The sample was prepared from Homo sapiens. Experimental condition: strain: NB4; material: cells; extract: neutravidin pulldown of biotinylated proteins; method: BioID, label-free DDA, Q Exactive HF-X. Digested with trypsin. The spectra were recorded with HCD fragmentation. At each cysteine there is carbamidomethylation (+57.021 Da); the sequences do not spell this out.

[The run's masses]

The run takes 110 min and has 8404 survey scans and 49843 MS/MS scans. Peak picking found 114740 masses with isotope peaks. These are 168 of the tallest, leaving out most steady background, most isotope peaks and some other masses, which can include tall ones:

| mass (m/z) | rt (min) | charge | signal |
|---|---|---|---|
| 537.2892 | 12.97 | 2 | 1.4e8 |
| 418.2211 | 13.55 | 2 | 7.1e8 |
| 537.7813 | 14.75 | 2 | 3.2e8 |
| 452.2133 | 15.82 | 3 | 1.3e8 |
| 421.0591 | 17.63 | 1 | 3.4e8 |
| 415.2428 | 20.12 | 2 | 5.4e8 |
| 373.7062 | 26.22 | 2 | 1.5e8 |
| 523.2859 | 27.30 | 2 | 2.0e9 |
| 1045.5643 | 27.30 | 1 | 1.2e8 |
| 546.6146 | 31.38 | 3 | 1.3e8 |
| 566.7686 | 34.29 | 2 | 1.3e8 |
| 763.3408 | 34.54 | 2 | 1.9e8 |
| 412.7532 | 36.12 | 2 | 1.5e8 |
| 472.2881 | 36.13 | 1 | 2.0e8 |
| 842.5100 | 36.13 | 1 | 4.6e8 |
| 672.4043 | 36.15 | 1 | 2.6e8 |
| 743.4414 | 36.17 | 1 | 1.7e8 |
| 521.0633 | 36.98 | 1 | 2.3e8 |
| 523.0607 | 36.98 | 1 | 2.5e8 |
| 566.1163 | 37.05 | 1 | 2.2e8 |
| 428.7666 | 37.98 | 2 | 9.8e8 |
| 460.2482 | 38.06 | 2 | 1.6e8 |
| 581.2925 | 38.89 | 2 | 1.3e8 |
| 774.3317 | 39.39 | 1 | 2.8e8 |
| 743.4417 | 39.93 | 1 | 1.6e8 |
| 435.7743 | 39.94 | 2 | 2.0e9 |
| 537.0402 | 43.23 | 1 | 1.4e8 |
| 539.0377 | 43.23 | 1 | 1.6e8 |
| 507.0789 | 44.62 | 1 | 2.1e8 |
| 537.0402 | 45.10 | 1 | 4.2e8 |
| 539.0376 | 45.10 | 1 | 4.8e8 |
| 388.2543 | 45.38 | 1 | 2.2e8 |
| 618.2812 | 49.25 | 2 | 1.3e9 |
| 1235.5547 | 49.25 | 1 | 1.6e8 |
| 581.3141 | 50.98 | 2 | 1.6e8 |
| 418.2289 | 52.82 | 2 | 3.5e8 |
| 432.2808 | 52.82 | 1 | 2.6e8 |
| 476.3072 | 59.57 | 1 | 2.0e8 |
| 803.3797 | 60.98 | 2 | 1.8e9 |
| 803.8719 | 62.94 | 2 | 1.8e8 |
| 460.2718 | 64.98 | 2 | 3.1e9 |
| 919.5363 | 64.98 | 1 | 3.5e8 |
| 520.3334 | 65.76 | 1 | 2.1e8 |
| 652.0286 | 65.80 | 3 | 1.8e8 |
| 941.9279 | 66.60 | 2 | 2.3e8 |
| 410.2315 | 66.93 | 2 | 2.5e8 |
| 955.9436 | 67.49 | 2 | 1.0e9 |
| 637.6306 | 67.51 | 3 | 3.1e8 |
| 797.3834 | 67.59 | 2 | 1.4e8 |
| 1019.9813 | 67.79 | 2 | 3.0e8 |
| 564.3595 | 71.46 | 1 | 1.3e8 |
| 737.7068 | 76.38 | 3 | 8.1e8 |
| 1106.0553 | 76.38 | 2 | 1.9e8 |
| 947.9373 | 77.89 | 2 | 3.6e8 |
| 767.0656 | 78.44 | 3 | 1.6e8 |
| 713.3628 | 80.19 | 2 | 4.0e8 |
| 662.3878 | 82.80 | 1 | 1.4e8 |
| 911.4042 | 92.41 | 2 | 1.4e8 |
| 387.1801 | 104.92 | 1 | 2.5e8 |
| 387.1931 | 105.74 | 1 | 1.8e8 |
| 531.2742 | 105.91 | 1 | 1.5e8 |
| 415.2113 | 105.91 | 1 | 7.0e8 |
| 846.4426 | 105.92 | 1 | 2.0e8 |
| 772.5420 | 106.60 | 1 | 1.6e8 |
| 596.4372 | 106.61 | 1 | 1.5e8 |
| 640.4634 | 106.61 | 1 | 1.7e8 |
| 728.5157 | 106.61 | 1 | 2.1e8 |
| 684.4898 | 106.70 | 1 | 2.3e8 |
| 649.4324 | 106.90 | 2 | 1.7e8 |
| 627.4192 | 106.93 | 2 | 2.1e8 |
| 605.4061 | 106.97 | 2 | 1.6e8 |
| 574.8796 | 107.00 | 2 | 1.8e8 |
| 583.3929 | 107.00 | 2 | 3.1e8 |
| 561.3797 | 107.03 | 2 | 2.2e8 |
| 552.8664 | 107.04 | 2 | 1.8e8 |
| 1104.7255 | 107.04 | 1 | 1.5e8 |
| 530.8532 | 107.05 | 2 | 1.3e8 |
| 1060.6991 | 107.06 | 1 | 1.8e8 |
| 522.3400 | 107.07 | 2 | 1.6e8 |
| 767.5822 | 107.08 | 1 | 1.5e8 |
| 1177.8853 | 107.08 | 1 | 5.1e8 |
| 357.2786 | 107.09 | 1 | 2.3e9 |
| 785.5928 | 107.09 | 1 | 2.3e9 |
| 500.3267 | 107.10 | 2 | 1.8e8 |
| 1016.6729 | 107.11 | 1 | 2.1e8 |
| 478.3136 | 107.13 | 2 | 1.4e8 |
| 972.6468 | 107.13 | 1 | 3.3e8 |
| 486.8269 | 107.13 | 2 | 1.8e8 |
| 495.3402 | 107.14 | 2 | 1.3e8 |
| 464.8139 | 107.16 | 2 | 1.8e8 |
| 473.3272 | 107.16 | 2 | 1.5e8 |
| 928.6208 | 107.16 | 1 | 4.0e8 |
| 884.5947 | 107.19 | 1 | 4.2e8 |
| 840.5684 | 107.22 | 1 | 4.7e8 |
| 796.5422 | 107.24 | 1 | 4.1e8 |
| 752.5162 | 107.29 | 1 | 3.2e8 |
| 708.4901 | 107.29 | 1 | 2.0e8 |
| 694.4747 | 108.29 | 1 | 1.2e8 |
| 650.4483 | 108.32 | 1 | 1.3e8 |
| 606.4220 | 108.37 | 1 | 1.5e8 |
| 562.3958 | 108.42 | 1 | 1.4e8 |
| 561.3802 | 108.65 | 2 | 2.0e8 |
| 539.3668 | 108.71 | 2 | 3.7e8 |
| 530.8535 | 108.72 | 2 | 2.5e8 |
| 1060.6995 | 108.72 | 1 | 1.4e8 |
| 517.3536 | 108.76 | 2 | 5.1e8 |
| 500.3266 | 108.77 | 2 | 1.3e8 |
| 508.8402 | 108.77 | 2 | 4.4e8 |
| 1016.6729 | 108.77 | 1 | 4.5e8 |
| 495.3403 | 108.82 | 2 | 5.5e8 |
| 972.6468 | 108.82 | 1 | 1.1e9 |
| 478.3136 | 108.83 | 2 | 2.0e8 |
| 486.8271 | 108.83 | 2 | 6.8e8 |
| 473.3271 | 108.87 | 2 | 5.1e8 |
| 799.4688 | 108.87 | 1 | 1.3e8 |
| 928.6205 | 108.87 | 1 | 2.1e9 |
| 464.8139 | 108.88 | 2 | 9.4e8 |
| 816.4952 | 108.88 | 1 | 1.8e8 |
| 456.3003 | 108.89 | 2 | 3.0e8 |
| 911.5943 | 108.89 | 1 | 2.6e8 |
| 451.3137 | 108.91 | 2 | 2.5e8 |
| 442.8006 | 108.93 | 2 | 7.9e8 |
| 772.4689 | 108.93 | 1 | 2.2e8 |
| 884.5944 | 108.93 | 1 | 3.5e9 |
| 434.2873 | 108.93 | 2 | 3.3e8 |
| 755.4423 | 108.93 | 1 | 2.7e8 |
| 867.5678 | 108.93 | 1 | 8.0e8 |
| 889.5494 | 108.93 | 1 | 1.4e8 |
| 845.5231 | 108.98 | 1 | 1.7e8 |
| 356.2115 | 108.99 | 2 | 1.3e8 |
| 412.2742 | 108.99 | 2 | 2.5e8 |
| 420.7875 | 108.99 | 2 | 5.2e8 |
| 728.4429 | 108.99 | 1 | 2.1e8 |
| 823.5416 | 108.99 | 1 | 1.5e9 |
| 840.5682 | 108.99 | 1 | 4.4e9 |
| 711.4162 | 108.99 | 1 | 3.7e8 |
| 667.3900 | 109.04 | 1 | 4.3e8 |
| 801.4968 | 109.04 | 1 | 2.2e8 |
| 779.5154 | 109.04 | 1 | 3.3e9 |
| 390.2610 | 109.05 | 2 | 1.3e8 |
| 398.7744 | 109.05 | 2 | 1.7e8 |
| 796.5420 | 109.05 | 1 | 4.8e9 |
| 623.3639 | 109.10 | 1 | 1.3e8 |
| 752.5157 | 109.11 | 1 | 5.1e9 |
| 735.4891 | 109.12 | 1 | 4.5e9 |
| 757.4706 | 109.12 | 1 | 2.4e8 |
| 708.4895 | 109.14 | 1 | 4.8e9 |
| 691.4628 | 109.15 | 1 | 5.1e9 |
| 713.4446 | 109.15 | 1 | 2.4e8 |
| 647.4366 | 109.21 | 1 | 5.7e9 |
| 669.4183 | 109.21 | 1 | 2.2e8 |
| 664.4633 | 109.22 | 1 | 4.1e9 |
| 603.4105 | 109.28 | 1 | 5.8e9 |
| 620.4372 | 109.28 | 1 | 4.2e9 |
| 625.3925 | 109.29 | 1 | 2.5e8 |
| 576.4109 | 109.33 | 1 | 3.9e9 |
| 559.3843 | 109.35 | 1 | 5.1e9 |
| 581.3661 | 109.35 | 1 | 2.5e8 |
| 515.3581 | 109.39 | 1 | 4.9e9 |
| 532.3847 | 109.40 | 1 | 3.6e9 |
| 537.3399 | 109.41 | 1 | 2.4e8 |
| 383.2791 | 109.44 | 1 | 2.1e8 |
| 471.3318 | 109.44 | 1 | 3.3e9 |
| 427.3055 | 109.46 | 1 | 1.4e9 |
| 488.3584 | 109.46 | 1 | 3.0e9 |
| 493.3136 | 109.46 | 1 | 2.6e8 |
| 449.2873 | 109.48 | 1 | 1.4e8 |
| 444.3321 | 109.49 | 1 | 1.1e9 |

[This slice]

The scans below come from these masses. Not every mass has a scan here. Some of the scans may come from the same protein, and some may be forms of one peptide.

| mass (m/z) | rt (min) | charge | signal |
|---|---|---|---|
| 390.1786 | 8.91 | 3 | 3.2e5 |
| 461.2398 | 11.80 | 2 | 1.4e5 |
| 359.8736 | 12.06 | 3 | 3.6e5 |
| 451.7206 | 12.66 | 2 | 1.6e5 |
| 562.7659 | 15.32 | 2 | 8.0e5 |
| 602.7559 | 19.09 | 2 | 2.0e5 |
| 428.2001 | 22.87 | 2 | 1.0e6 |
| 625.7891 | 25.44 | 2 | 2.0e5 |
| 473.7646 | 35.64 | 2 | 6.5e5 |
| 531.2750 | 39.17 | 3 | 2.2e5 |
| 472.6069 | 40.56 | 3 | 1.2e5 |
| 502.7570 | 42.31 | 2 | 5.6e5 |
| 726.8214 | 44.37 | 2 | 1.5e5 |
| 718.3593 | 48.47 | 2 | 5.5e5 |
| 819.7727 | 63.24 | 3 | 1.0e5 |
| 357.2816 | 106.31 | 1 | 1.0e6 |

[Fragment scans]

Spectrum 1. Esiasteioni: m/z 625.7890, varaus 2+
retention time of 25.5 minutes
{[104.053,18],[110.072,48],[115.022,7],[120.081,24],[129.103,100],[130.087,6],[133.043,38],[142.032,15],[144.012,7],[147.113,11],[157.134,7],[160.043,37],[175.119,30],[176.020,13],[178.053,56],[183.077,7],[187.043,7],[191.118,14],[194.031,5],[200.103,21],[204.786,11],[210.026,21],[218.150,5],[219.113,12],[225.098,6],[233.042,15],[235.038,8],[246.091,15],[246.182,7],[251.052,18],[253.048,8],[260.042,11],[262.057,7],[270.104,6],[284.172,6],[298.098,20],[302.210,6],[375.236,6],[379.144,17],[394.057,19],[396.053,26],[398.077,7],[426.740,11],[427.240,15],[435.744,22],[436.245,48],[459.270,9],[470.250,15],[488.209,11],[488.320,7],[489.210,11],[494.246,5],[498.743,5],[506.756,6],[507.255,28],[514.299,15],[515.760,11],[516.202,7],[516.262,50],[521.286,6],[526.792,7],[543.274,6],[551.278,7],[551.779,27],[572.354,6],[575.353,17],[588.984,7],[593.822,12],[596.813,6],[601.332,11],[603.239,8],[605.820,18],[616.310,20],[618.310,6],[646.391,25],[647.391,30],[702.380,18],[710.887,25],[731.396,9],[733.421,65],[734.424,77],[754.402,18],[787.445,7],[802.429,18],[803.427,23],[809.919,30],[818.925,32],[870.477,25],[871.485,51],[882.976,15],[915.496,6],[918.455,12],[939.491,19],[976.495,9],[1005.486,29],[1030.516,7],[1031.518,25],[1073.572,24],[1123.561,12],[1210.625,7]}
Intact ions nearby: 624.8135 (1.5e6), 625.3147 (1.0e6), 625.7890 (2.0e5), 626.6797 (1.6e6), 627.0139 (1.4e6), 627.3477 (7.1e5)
First choice: MNSDTTSPELR, highly likely
From: Paired amphipathic helix protein Sin3a (SIN3A, Q96ST3)
Assigned peaks:
104.05	immonium M
175.12	y1
246.09	b2
494.25	y9-H2O²⁺
514.30	y4
601.33	y5
702.38	y6
803.43	y7
918.46	y8
1005.49	y9

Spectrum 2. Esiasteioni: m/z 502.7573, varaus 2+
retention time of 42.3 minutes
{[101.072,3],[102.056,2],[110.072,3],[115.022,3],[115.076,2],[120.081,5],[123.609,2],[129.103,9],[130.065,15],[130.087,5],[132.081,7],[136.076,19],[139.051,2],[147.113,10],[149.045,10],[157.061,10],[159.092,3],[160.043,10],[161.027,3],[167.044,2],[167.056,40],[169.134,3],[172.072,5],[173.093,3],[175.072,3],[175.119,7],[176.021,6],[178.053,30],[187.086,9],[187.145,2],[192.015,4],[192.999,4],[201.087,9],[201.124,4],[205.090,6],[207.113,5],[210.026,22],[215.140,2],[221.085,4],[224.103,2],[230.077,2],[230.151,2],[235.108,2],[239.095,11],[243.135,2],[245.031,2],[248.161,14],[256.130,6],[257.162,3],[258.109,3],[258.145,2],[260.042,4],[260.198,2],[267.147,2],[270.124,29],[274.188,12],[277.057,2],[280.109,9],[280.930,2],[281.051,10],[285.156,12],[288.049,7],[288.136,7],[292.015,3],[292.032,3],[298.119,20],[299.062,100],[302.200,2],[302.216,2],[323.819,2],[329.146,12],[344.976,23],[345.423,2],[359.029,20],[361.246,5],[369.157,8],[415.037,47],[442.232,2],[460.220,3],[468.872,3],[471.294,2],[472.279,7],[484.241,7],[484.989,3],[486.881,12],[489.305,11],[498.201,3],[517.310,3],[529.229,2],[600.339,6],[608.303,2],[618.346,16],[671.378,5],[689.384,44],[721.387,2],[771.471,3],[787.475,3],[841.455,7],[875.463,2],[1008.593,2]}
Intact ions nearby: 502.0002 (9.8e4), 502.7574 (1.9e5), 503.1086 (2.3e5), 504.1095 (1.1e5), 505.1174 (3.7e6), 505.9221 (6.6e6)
First choice: EWAEQLTK, almost certain
From: SURP and G-patch domain-containing protein 1 (SUGP1, Q8IWZ8)
Assigned peaks:
101.07	immonium Q
102.06	a1
129.10	y1-H2O
130.09	y1-NH3
147.11	y1
159.09	immonium W
230.15	y2-H2O
248.16	y2
288.14	a2
298.12	b2-H2O
329.15	internal AEQ
361.25	y3
369.16	b3-H2O
442.23	internal AEQL
471.29	y4-H2O
472.28	y4-NH3
489.31	y4
498.20	b4-H2O
600.34	y5-H2O
618.35	y5
671.38	y6-H2O
689.38	y6
875.46	y7

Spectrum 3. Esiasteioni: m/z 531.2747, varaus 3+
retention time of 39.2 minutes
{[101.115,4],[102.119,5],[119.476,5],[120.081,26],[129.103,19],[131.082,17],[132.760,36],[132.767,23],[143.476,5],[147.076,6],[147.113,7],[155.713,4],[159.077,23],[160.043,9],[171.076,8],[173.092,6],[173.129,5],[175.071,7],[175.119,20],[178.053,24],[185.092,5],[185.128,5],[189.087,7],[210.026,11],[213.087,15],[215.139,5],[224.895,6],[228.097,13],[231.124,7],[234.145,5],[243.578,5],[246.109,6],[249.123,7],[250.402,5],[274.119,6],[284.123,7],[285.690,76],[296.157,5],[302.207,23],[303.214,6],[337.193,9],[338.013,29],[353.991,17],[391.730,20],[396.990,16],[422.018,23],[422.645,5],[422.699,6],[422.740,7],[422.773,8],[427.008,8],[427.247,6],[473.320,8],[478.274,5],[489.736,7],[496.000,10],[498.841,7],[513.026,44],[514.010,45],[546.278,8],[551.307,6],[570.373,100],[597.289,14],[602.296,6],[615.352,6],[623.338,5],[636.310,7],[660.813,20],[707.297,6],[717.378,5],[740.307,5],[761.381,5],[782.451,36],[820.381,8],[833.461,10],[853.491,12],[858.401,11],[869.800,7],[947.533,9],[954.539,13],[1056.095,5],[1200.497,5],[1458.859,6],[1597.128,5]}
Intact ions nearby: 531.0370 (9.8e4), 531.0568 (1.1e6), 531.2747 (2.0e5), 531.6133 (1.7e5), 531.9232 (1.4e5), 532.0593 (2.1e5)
First choice: ASSTGSFTAPDPGLKR, almost certain
From: SURP and G-patch domain-containing protein 1 (SUGP1, Q8IWZ8)
Assigned peaks:
120.08	immonium F
131.08	a2
159.08	b2
175.12	y1
228.10	b3-H2O
246.11	b3
284.12	internal APD
285.69	y5²⁺
303.21	y2
391.73	y7²⁺
427.25	y8²⁺
473.32	y4
551.31	y10²⁺
570.37	y5
623.34	y12²⁺
717.38	y14²⁺
782.45	y7
853.49	y8
954.54	y9

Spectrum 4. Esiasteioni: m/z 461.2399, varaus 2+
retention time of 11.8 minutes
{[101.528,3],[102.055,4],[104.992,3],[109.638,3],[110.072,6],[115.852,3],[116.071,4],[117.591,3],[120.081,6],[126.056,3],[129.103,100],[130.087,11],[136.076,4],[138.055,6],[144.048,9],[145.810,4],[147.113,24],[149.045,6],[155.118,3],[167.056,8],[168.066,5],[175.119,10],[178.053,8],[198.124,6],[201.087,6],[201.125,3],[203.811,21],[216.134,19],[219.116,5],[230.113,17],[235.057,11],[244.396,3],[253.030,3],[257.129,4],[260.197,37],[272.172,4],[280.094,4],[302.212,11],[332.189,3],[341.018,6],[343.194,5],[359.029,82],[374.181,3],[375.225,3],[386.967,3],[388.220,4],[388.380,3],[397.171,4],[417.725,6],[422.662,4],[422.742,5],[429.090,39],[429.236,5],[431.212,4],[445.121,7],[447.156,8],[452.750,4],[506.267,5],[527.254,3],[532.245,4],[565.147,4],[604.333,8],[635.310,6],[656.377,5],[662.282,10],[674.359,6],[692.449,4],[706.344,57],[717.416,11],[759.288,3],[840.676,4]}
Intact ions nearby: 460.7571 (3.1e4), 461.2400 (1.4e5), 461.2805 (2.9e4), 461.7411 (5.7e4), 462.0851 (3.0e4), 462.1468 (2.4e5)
First choice: SKAEMDLK, almost certain
From: MYND-type zinc finger-containing chromatin reader ZMYND8 (ZMYND8, Q9ULU4)
Assigned peaks:
102.06	immonium E
129.10	y1-H2O
130.09	y1-NH3
147.11	y1
198.12	b2-H2O
216.13	b2
260.20	y2
375.23	y3
417.73	y7²⁺
447.16	internal AEMD
506.27	y4
635.31	y5
662.28	b6
706.34	y6

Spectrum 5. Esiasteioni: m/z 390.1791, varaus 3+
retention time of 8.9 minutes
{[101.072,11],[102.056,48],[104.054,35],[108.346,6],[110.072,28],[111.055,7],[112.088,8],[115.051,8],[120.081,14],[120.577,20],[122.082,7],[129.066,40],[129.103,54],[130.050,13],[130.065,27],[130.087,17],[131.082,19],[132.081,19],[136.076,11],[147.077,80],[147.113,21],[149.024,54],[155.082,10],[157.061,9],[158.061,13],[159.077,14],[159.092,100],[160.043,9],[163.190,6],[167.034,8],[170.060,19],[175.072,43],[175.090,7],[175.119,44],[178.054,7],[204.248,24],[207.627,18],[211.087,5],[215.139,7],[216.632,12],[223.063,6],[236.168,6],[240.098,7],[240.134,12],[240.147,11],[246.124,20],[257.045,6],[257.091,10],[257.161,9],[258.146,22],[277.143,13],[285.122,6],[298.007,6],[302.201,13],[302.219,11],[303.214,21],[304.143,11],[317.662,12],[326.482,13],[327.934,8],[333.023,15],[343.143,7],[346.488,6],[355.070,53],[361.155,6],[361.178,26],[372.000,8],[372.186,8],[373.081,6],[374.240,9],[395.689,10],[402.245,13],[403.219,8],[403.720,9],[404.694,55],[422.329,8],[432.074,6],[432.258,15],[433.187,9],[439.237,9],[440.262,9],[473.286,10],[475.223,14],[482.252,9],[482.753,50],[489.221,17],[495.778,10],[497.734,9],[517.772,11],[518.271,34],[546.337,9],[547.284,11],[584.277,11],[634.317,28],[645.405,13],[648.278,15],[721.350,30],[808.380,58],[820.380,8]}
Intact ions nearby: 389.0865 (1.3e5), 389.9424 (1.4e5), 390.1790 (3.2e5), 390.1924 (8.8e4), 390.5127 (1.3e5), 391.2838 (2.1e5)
First choice: SSWSSSDEKR, almost certain
From: MYND-type zinc finger-containing chromatin reader ZMYND8 (ZMYND8, Q9ULU4)
Assigned peaks:
102.06	immonium E
112.09	immonium R-NH3
147.08	a2
157.06	b2-H2O
159.09	immonium W
175.07	b2
175.12	y1
207.63	y3-H2O²⁺
216.63	y3²⁺
303.21	y2
317.66	y5²⁺
343.14	b3-H2O
361.16	b3
361.18	y6²⁺
395.69	y7-H2O²⁺
404.69	y7²⁺
432.26	y3
489.22	y8-NH3²⁺
497.73	y8²⁺
547.28	y4
634.32	y5
721.35	y6
808.38	y7

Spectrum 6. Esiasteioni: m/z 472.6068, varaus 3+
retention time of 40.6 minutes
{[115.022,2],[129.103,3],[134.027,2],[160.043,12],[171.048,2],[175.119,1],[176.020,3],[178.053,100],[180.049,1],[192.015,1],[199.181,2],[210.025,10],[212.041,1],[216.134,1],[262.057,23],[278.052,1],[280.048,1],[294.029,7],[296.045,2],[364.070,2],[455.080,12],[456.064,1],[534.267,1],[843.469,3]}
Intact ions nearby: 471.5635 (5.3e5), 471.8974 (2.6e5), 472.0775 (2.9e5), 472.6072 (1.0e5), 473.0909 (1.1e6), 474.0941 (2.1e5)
First choice: ILMSKPVLSGGTGR, about even
From: MYND-type zinc finger-containing chromatin reader ZMYND8 (ZMYND8, Q9ULU4), if the peptide is right
Assigned peaks:
175.12	y1
199.18	a2
534.27	y6
843.47	y9

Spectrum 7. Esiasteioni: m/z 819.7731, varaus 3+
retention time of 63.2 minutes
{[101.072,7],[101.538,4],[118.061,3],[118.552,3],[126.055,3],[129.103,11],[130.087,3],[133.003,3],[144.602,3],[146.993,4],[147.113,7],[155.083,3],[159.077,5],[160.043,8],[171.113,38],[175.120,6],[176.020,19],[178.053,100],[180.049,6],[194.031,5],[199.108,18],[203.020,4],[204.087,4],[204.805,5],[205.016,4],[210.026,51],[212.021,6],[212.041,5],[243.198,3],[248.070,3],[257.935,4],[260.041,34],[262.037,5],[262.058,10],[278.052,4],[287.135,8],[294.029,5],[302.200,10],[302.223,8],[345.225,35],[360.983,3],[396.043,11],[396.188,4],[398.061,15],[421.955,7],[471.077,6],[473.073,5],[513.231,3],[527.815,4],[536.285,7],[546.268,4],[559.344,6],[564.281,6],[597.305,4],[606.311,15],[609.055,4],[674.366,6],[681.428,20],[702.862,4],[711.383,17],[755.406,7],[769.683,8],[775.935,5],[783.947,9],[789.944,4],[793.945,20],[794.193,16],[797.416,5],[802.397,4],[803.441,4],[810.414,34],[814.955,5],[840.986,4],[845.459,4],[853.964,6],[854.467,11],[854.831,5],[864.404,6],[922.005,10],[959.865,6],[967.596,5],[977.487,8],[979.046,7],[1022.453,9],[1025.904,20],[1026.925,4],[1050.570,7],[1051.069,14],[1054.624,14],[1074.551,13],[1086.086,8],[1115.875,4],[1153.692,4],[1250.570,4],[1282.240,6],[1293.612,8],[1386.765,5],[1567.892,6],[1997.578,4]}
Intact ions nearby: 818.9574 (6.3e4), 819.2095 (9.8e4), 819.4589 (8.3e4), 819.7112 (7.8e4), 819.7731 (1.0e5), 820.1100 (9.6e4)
First choice: TGQAGSLSGSPKPFSPQLSAPITTK, about even
From: MYND-type zinc finger-containing chromatin reader ZMYND8 (ZMYND8, Q9ULU4), if the peptide is right
Assigned peaks:
101.07	immonium Q
129.10	y1-H2O
130.09	y1-NH3
147.11	y1
159.08	b2
287.14	b3
536.29	b12²⁺
559.34	y5
597.31	b7-H2O
922.01	y18²⁺
1050.57	y21²⁺
1051.07	y21²⁺+i
1086.09	y22²⁺
1386.77	y13

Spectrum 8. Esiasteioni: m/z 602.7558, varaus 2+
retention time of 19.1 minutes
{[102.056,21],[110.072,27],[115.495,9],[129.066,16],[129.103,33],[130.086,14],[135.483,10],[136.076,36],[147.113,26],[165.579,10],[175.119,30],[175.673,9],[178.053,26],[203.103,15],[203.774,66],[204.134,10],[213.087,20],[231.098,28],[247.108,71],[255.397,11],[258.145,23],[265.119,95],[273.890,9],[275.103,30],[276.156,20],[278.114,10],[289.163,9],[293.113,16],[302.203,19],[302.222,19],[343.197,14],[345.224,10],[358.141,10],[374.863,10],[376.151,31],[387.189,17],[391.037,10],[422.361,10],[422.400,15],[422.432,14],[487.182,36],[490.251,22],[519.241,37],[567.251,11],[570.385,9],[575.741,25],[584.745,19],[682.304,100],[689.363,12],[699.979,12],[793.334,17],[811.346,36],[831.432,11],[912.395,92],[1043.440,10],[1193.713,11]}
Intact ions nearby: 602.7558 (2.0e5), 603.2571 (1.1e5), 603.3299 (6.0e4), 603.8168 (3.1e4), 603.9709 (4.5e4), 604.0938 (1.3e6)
First choice: EYTEYNEEK, almost certain
From: STAM-binding protein (STAMBP, O95630)
Assigned peaks:
102.06	a1
129.10	y1-H2O
130.09	y1-NH3
136.08	immonium Y
147.11	y1
203.10	internal TE-CO
213.09	internal TE-H2O
231.10	internal TE
258.15	y2-H2O
265.12	a2
275.10	b2-H2O
276.16	y2
278.11	internal YN
293.11	b2
376.15	b3-H2O
387.19	y3-H2O
519.24	y4
682.30	y5
793.33	y6-H2O
811.35	y6
912.40	y7

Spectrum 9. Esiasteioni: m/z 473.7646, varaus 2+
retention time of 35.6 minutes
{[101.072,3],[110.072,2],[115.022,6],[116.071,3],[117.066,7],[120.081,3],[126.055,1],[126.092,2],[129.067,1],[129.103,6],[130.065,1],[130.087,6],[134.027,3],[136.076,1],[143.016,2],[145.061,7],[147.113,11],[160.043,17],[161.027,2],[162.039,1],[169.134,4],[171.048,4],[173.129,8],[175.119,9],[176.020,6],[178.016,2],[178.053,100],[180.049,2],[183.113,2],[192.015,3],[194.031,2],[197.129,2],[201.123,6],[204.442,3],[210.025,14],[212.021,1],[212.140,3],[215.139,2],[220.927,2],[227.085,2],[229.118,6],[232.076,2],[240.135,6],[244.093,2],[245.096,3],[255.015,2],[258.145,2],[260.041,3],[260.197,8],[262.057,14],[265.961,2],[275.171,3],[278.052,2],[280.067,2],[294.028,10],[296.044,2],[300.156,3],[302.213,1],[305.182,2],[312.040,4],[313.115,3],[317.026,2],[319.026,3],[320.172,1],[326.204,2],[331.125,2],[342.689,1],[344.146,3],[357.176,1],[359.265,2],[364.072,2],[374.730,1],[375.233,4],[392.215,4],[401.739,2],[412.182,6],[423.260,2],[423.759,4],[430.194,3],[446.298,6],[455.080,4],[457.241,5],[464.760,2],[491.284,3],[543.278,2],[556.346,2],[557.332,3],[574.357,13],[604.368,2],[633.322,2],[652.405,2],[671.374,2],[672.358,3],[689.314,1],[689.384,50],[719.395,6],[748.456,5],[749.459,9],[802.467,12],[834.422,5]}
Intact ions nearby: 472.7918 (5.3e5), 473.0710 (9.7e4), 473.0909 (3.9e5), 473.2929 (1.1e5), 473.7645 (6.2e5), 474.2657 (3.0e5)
First choice: GSIDQSVLK, almost certain
From: Nipped-B-like protein (NIPBL, Q6KC79)
Assigned peaks:
101.07	immonium Q
117.07	a2
129.10	y1-H2O
130.09	y1-NH3
145.06	b2
147.11	y1
215.14	y4-NH3²⁺
240.14	b3-H2O
258.15	b3
260.20	y2
313.12	internal DQS-H2O
331.13	internal DQS
357.18	internal IDQ
359.27	y3
401.74	y7²⁺
430.19	internal DQSV
446.30	y4
464.76	precursor-H2O²⁺
556.35	y5-H2O
557.33	y5-NH3
574.36	y5
671.37	y6-H2O
672.36	y6-NH3
689.38	y6
802.47	y7

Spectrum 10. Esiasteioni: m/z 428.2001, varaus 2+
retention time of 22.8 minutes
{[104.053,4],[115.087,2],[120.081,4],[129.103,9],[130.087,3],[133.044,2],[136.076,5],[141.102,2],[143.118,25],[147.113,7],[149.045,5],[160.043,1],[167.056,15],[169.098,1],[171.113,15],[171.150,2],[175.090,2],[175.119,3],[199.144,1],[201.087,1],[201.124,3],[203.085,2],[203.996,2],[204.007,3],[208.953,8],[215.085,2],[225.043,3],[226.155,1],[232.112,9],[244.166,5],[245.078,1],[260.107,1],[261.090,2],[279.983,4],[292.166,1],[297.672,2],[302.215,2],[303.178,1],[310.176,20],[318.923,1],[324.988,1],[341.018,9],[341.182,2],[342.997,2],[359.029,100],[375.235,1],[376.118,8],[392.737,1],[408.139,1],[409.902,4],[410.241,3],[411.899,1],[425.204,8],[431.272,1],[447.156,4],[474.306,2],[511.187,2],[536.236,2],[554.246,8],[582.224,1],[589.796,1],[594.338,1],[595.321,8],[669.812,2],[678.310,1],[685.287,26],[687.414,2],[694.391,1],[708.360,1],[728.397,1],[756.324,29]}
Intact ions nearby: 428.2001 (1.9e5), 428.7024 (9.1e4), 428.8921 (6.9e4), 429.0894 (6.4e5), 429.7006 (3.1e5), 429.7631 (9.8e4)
First choice: VAMEDYK, almost certain
From: SURP and G-patch domain-containing protein 1 (SUGP1, Q8IWZ8)
Assigned peaks:
104.05	immonium M
129.10	y1-H2O
130.09	y1-NH3
136.08	immonium Y
143.12	a2
147.11	y1
171.11	b2
292.17	y2-H2O
310.18	y2
376.12	internal MED
408.14	internal EDY
425.20	y3
447.16	internal AMED
536.24	y4-H2O
554.25	y4
685.29	y5
756.32	y6

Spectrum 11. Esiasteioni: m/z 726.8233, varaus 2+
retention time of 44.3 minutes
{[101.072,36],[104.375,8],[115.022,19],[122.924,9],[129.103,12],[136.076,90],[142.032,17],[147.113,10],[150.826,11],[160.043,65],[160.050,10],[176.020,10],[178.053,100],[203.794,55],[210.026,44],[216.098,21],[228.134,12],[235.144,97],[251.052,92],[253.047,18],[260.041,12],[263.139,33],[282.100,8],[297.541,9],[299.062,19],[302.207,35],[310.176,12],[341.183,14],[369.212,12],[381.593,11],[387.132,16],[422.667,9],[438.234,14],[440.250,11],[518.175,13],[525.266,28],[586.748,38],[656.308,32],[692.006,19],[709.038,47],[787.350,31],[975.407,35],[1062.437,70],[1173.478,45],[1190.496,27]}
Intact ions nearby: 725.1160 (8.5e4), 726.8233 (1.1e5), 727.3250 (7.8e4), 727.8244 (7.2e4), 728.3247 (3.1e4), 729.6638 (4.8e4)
First choice: YVQSGMMMSQYK, almost certain
From: Nipped-B-like protein (NIPBL, Q6KC79)
Assigned peaks:
101.07	immonium Q
129.10	y1-H2O
136.08	immonium Y
147.11	y1
216.10	internal QS
228.13	internal VQ
235.14	a2
263.14	b2
310.18	y2
438.23	y3
525.27	y4
586.75	y10-H2O²⁺
656.31	y5
787.35	y6
975.41	y8
1062.44	y9
1173.48	y10-NH3
1190.50	y10

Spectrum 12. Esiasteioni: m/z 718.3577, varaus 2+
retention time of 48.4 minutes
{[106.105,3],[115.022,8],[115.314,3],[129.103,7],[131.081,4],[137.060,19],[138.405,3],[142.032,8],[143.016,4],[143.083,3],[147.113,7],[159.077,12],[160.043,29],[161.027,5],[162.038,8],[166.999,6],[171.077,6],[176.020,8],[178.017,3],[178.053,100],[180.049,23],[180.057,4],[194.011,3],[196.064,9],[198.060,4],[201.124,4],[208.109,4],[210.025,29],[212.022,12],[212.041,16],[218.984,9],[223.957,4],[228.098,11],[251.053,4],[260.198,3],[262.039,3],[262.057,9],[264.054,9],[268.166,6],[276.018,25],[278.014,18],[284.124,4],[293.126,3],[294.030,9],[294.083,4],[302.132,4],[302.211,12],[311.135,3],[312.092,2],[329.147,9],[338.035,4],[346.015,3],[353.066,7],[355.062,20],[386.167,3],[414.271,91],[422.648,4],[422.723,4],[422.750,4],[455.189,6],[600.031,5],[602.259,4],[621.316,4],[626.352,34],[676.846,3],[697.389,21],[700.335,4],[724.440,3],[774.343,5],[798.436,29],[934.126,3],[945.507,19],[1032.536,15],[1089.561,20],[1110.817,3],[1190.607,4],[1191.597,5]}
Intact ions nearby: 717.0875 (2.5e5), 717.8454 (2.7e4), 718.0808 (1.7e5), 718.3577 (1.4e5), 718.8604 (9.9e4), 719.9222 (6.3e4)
Compared with scan 3, the neutral mass is about 156.10 Da lighter. The peaks in common include that scan's b2. Moved by the same mass: scan 3's y2 to 147.11 (y1 here), y5 to 414.27 (y4 here), y7 to 626.35 (y6 here), y8 to 697.39 (y7 here), y9 to 798.44 (y8 here).
First choice: ASSTGSFTAPDPGLK, almost certain
From: SURP and G-patch domain-containing protein 1 (SUGP1, Q8IWZ8)
Assigned peaks:
129.10	y1-H2O
131.08	a2
147.11	y1
159.08	b2
228.10	b3-H2O
260.20	y2
268.17	internal PGL
284.12	internal APD
329.15	b4-H2O
386.17	b5-H2O
414.27	y4
626.35	y6
697.39	y7
798.44	y8
945.51	y9
1032.54	y10
1089.56	y11
1190.61	y12

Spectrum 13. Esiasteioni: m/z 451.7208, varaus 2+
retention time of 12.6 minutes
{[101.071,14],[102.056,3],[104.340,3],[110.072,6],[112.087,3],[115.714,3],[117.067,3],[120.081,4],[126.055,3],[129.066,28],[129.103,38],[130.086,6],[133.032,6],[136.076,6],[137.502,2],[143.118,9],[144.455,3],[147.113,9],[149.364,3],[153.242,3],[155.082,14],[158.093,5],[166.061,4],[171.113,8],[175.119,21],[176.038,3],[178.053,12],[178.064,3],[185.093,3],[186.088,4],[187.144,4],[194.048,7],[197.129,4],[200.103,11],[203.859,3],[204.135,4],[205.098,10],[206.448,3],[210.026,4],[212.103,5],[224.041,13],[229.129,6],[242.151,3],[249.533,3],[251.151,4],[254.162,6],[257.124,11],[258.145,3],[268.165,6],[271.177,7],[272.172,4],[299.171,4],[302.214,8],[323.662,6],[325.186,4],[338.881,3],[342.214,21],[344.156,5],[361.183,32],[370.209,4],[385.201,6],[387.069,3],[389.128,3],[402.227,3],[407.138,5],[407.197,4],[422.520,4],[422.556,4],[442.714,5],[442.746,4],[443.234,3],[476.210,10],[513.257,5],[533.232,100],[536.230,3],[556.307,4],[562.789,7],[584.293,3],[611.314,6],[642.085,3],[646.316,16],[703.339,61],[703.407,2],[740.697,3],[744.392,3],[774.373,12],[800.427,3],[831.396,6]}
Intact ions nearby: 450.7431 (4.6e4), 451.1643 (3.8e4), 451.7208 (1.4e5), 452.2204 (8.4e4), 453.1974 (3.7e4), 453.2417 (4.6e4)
First choice: AGAGLGDGER, almost certain
From: Serrate RNA effector molecule homolog (SRRT, Q9BXP5)
Assigned peaks:
101.07	a2
102.06	immonium E
112.09	immonium R-NH3
129.07	b2
143.12	internal GL-CO
158.09	y1-NH3
171.11	internal GL
175.12	y1
186.09	internal GAG
200.10	b3
229.13	a4
242.15	internal AGL
257.12	b4
299.17	internal GAGL
323.66	y6²⁺
342.21	a5
344.16	y3-NH3
361.18	y3
370.21	b5
407.20	y9-H2O²⁺
442.71	precursor-H2O²⁺
476.21	y4
533.23	y5
646.32	y6
703.34	y7
774.37	y8
831.40	y9

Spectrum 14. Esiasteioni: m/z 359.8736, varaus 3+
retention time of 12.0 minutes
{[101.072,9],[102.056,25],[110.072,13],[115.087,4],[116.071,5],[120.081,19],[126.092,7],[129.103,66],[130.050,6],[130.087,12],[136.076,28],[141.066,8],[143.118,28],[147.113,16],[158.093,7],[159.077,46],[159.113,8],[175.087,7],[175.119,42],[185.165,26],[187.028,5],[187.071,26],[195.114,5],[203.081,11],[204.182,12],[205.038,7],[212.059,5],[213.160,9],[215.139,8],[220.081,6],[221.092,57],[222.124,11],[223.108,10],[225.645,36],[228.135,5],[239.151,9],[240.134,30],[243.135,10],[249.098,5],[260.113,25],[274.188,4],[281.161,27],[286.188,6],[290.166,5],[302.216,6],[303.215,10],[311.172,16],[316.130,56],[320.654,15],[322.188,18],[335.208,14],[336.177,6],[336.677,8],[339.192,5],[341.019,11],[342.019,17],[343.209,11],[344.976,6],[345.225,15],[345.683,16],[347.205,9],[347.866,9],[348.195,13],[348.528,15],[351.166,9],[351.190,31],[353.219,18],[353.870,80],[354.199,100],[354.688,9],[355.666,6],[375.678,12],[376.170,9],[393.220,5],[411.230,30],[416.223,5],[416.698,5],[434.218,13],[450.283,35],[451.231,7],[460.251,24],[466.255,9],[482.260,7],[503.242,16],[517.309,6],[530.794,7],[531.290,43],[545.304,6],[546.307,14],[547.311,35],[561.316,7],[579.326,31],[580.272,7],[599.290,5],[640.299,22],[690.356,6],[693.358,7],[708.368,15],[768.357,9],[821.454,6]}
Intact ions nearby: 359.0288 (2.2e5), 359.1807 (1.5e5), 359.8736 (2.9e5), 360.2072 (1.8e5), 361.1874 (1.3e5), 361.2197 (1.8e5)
First choice: QKLEEFRK, almost certain
From: SURP and G-patch domain-containing protein 1 (SUGP1, Q8IWZ8)
Assigned peaks:
101.07	a1
102.06	immonium E
120.08	immonium F
129.10	y1-H2O
130.09	y1-NH3
147.11	y1
225.65	y3²⁺
239.15	b2-H2O
240.13	b2-NH3
281.16	y4-H2O²⁺
286.19	y2-NH3
290.17	y4²⁺
303.22	y2
345.68	y5-H2O²⁺
353.22	b3-NH3
353.87	precursor-H2O³⁺
354.20	precursor-NH3³⁺
354.69	y5²⁺
411.23	y6²⁺
450.28	y3
466.26	b7²⁺
482.26	b4-NH3
561.32	y4-H2O
579.33	y4
690.36	y5-H2O
708.37	y5
821.45	y6
Probable second peptide in the scan: VLVQHCPAR (3+, m/z 360.53): y1 175.12, b2 213.16, y3 343.21, y4 503.24, y5 640.30, y6 768.36

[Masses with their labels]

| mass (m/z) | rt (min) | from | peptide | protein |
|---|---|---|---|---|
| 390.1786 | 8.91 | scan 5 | SSWSSSDEKR | ZMYND8 |
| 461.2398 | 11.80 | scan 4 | SKAEMDLK | ZMYND8 |
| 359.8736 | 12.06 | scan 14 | QKLEEFRK | SUGP1 |
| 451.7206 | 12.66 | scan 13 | AGAGLGDGER | SRRT |
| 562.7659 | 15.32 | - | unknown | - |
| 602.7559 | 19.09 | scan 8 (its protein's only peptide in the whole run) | EYTEYNEEK | STAMBP (rests on one peptide) |
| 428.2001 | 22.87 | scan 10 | VAMEDYK | SUGP1 |
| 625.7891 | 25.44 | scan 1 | MNSDTTSPELR | SIN3A |
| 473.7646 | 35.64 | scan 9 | GSIDQSVLK | NIPBL |
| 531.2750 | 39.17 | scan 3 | ASSTGSFTAPDPGLKR | SUGP1 |
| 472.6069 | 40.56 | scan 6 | ILMSKPVLSGGTGR (uncertain) | ZMYND8, if the peptide is right |
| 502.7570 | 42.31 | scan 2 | EWAEQLTK | SUGP1 |
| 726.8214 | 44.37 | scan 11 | YVQSGMMMSQYK | NIPBL |
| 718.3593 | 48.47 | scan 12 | ASSTGSFTAPDPGLK | SUGP1 |
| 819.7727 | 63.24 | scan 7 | TGQAGSLSGSPKPFSPQLSAPITTK (uncertain) | ZMYND8, if the peptide is right |
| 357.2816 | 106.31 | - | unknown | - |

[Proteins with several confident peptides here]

- Scans 2, 3, 10, 12 and 14: 5 peptides of SURP and G-patch domain-containing protein 1 (SUGP1, Q8IWZ8). These scans cover residues 209-215, 311-318, 321-336 and 510-517 of its 645 residues.
- Scans 4 and 5: 2 peptides of MYND-type zinc finger-containing chromatin reader ZMYND8 (ZMYND8, Q9ULU4). These scans cover residues 523-530 and 1149-1158 of its 1186 residues. Scans 6 and 7 may belong here too.
- Scans 9 and 11: 2 peptides of Nipped-B-like protein (NIPBL, Q6KC79). These scans cover residues 116-127 and 1041-1049 of its 2804 residues.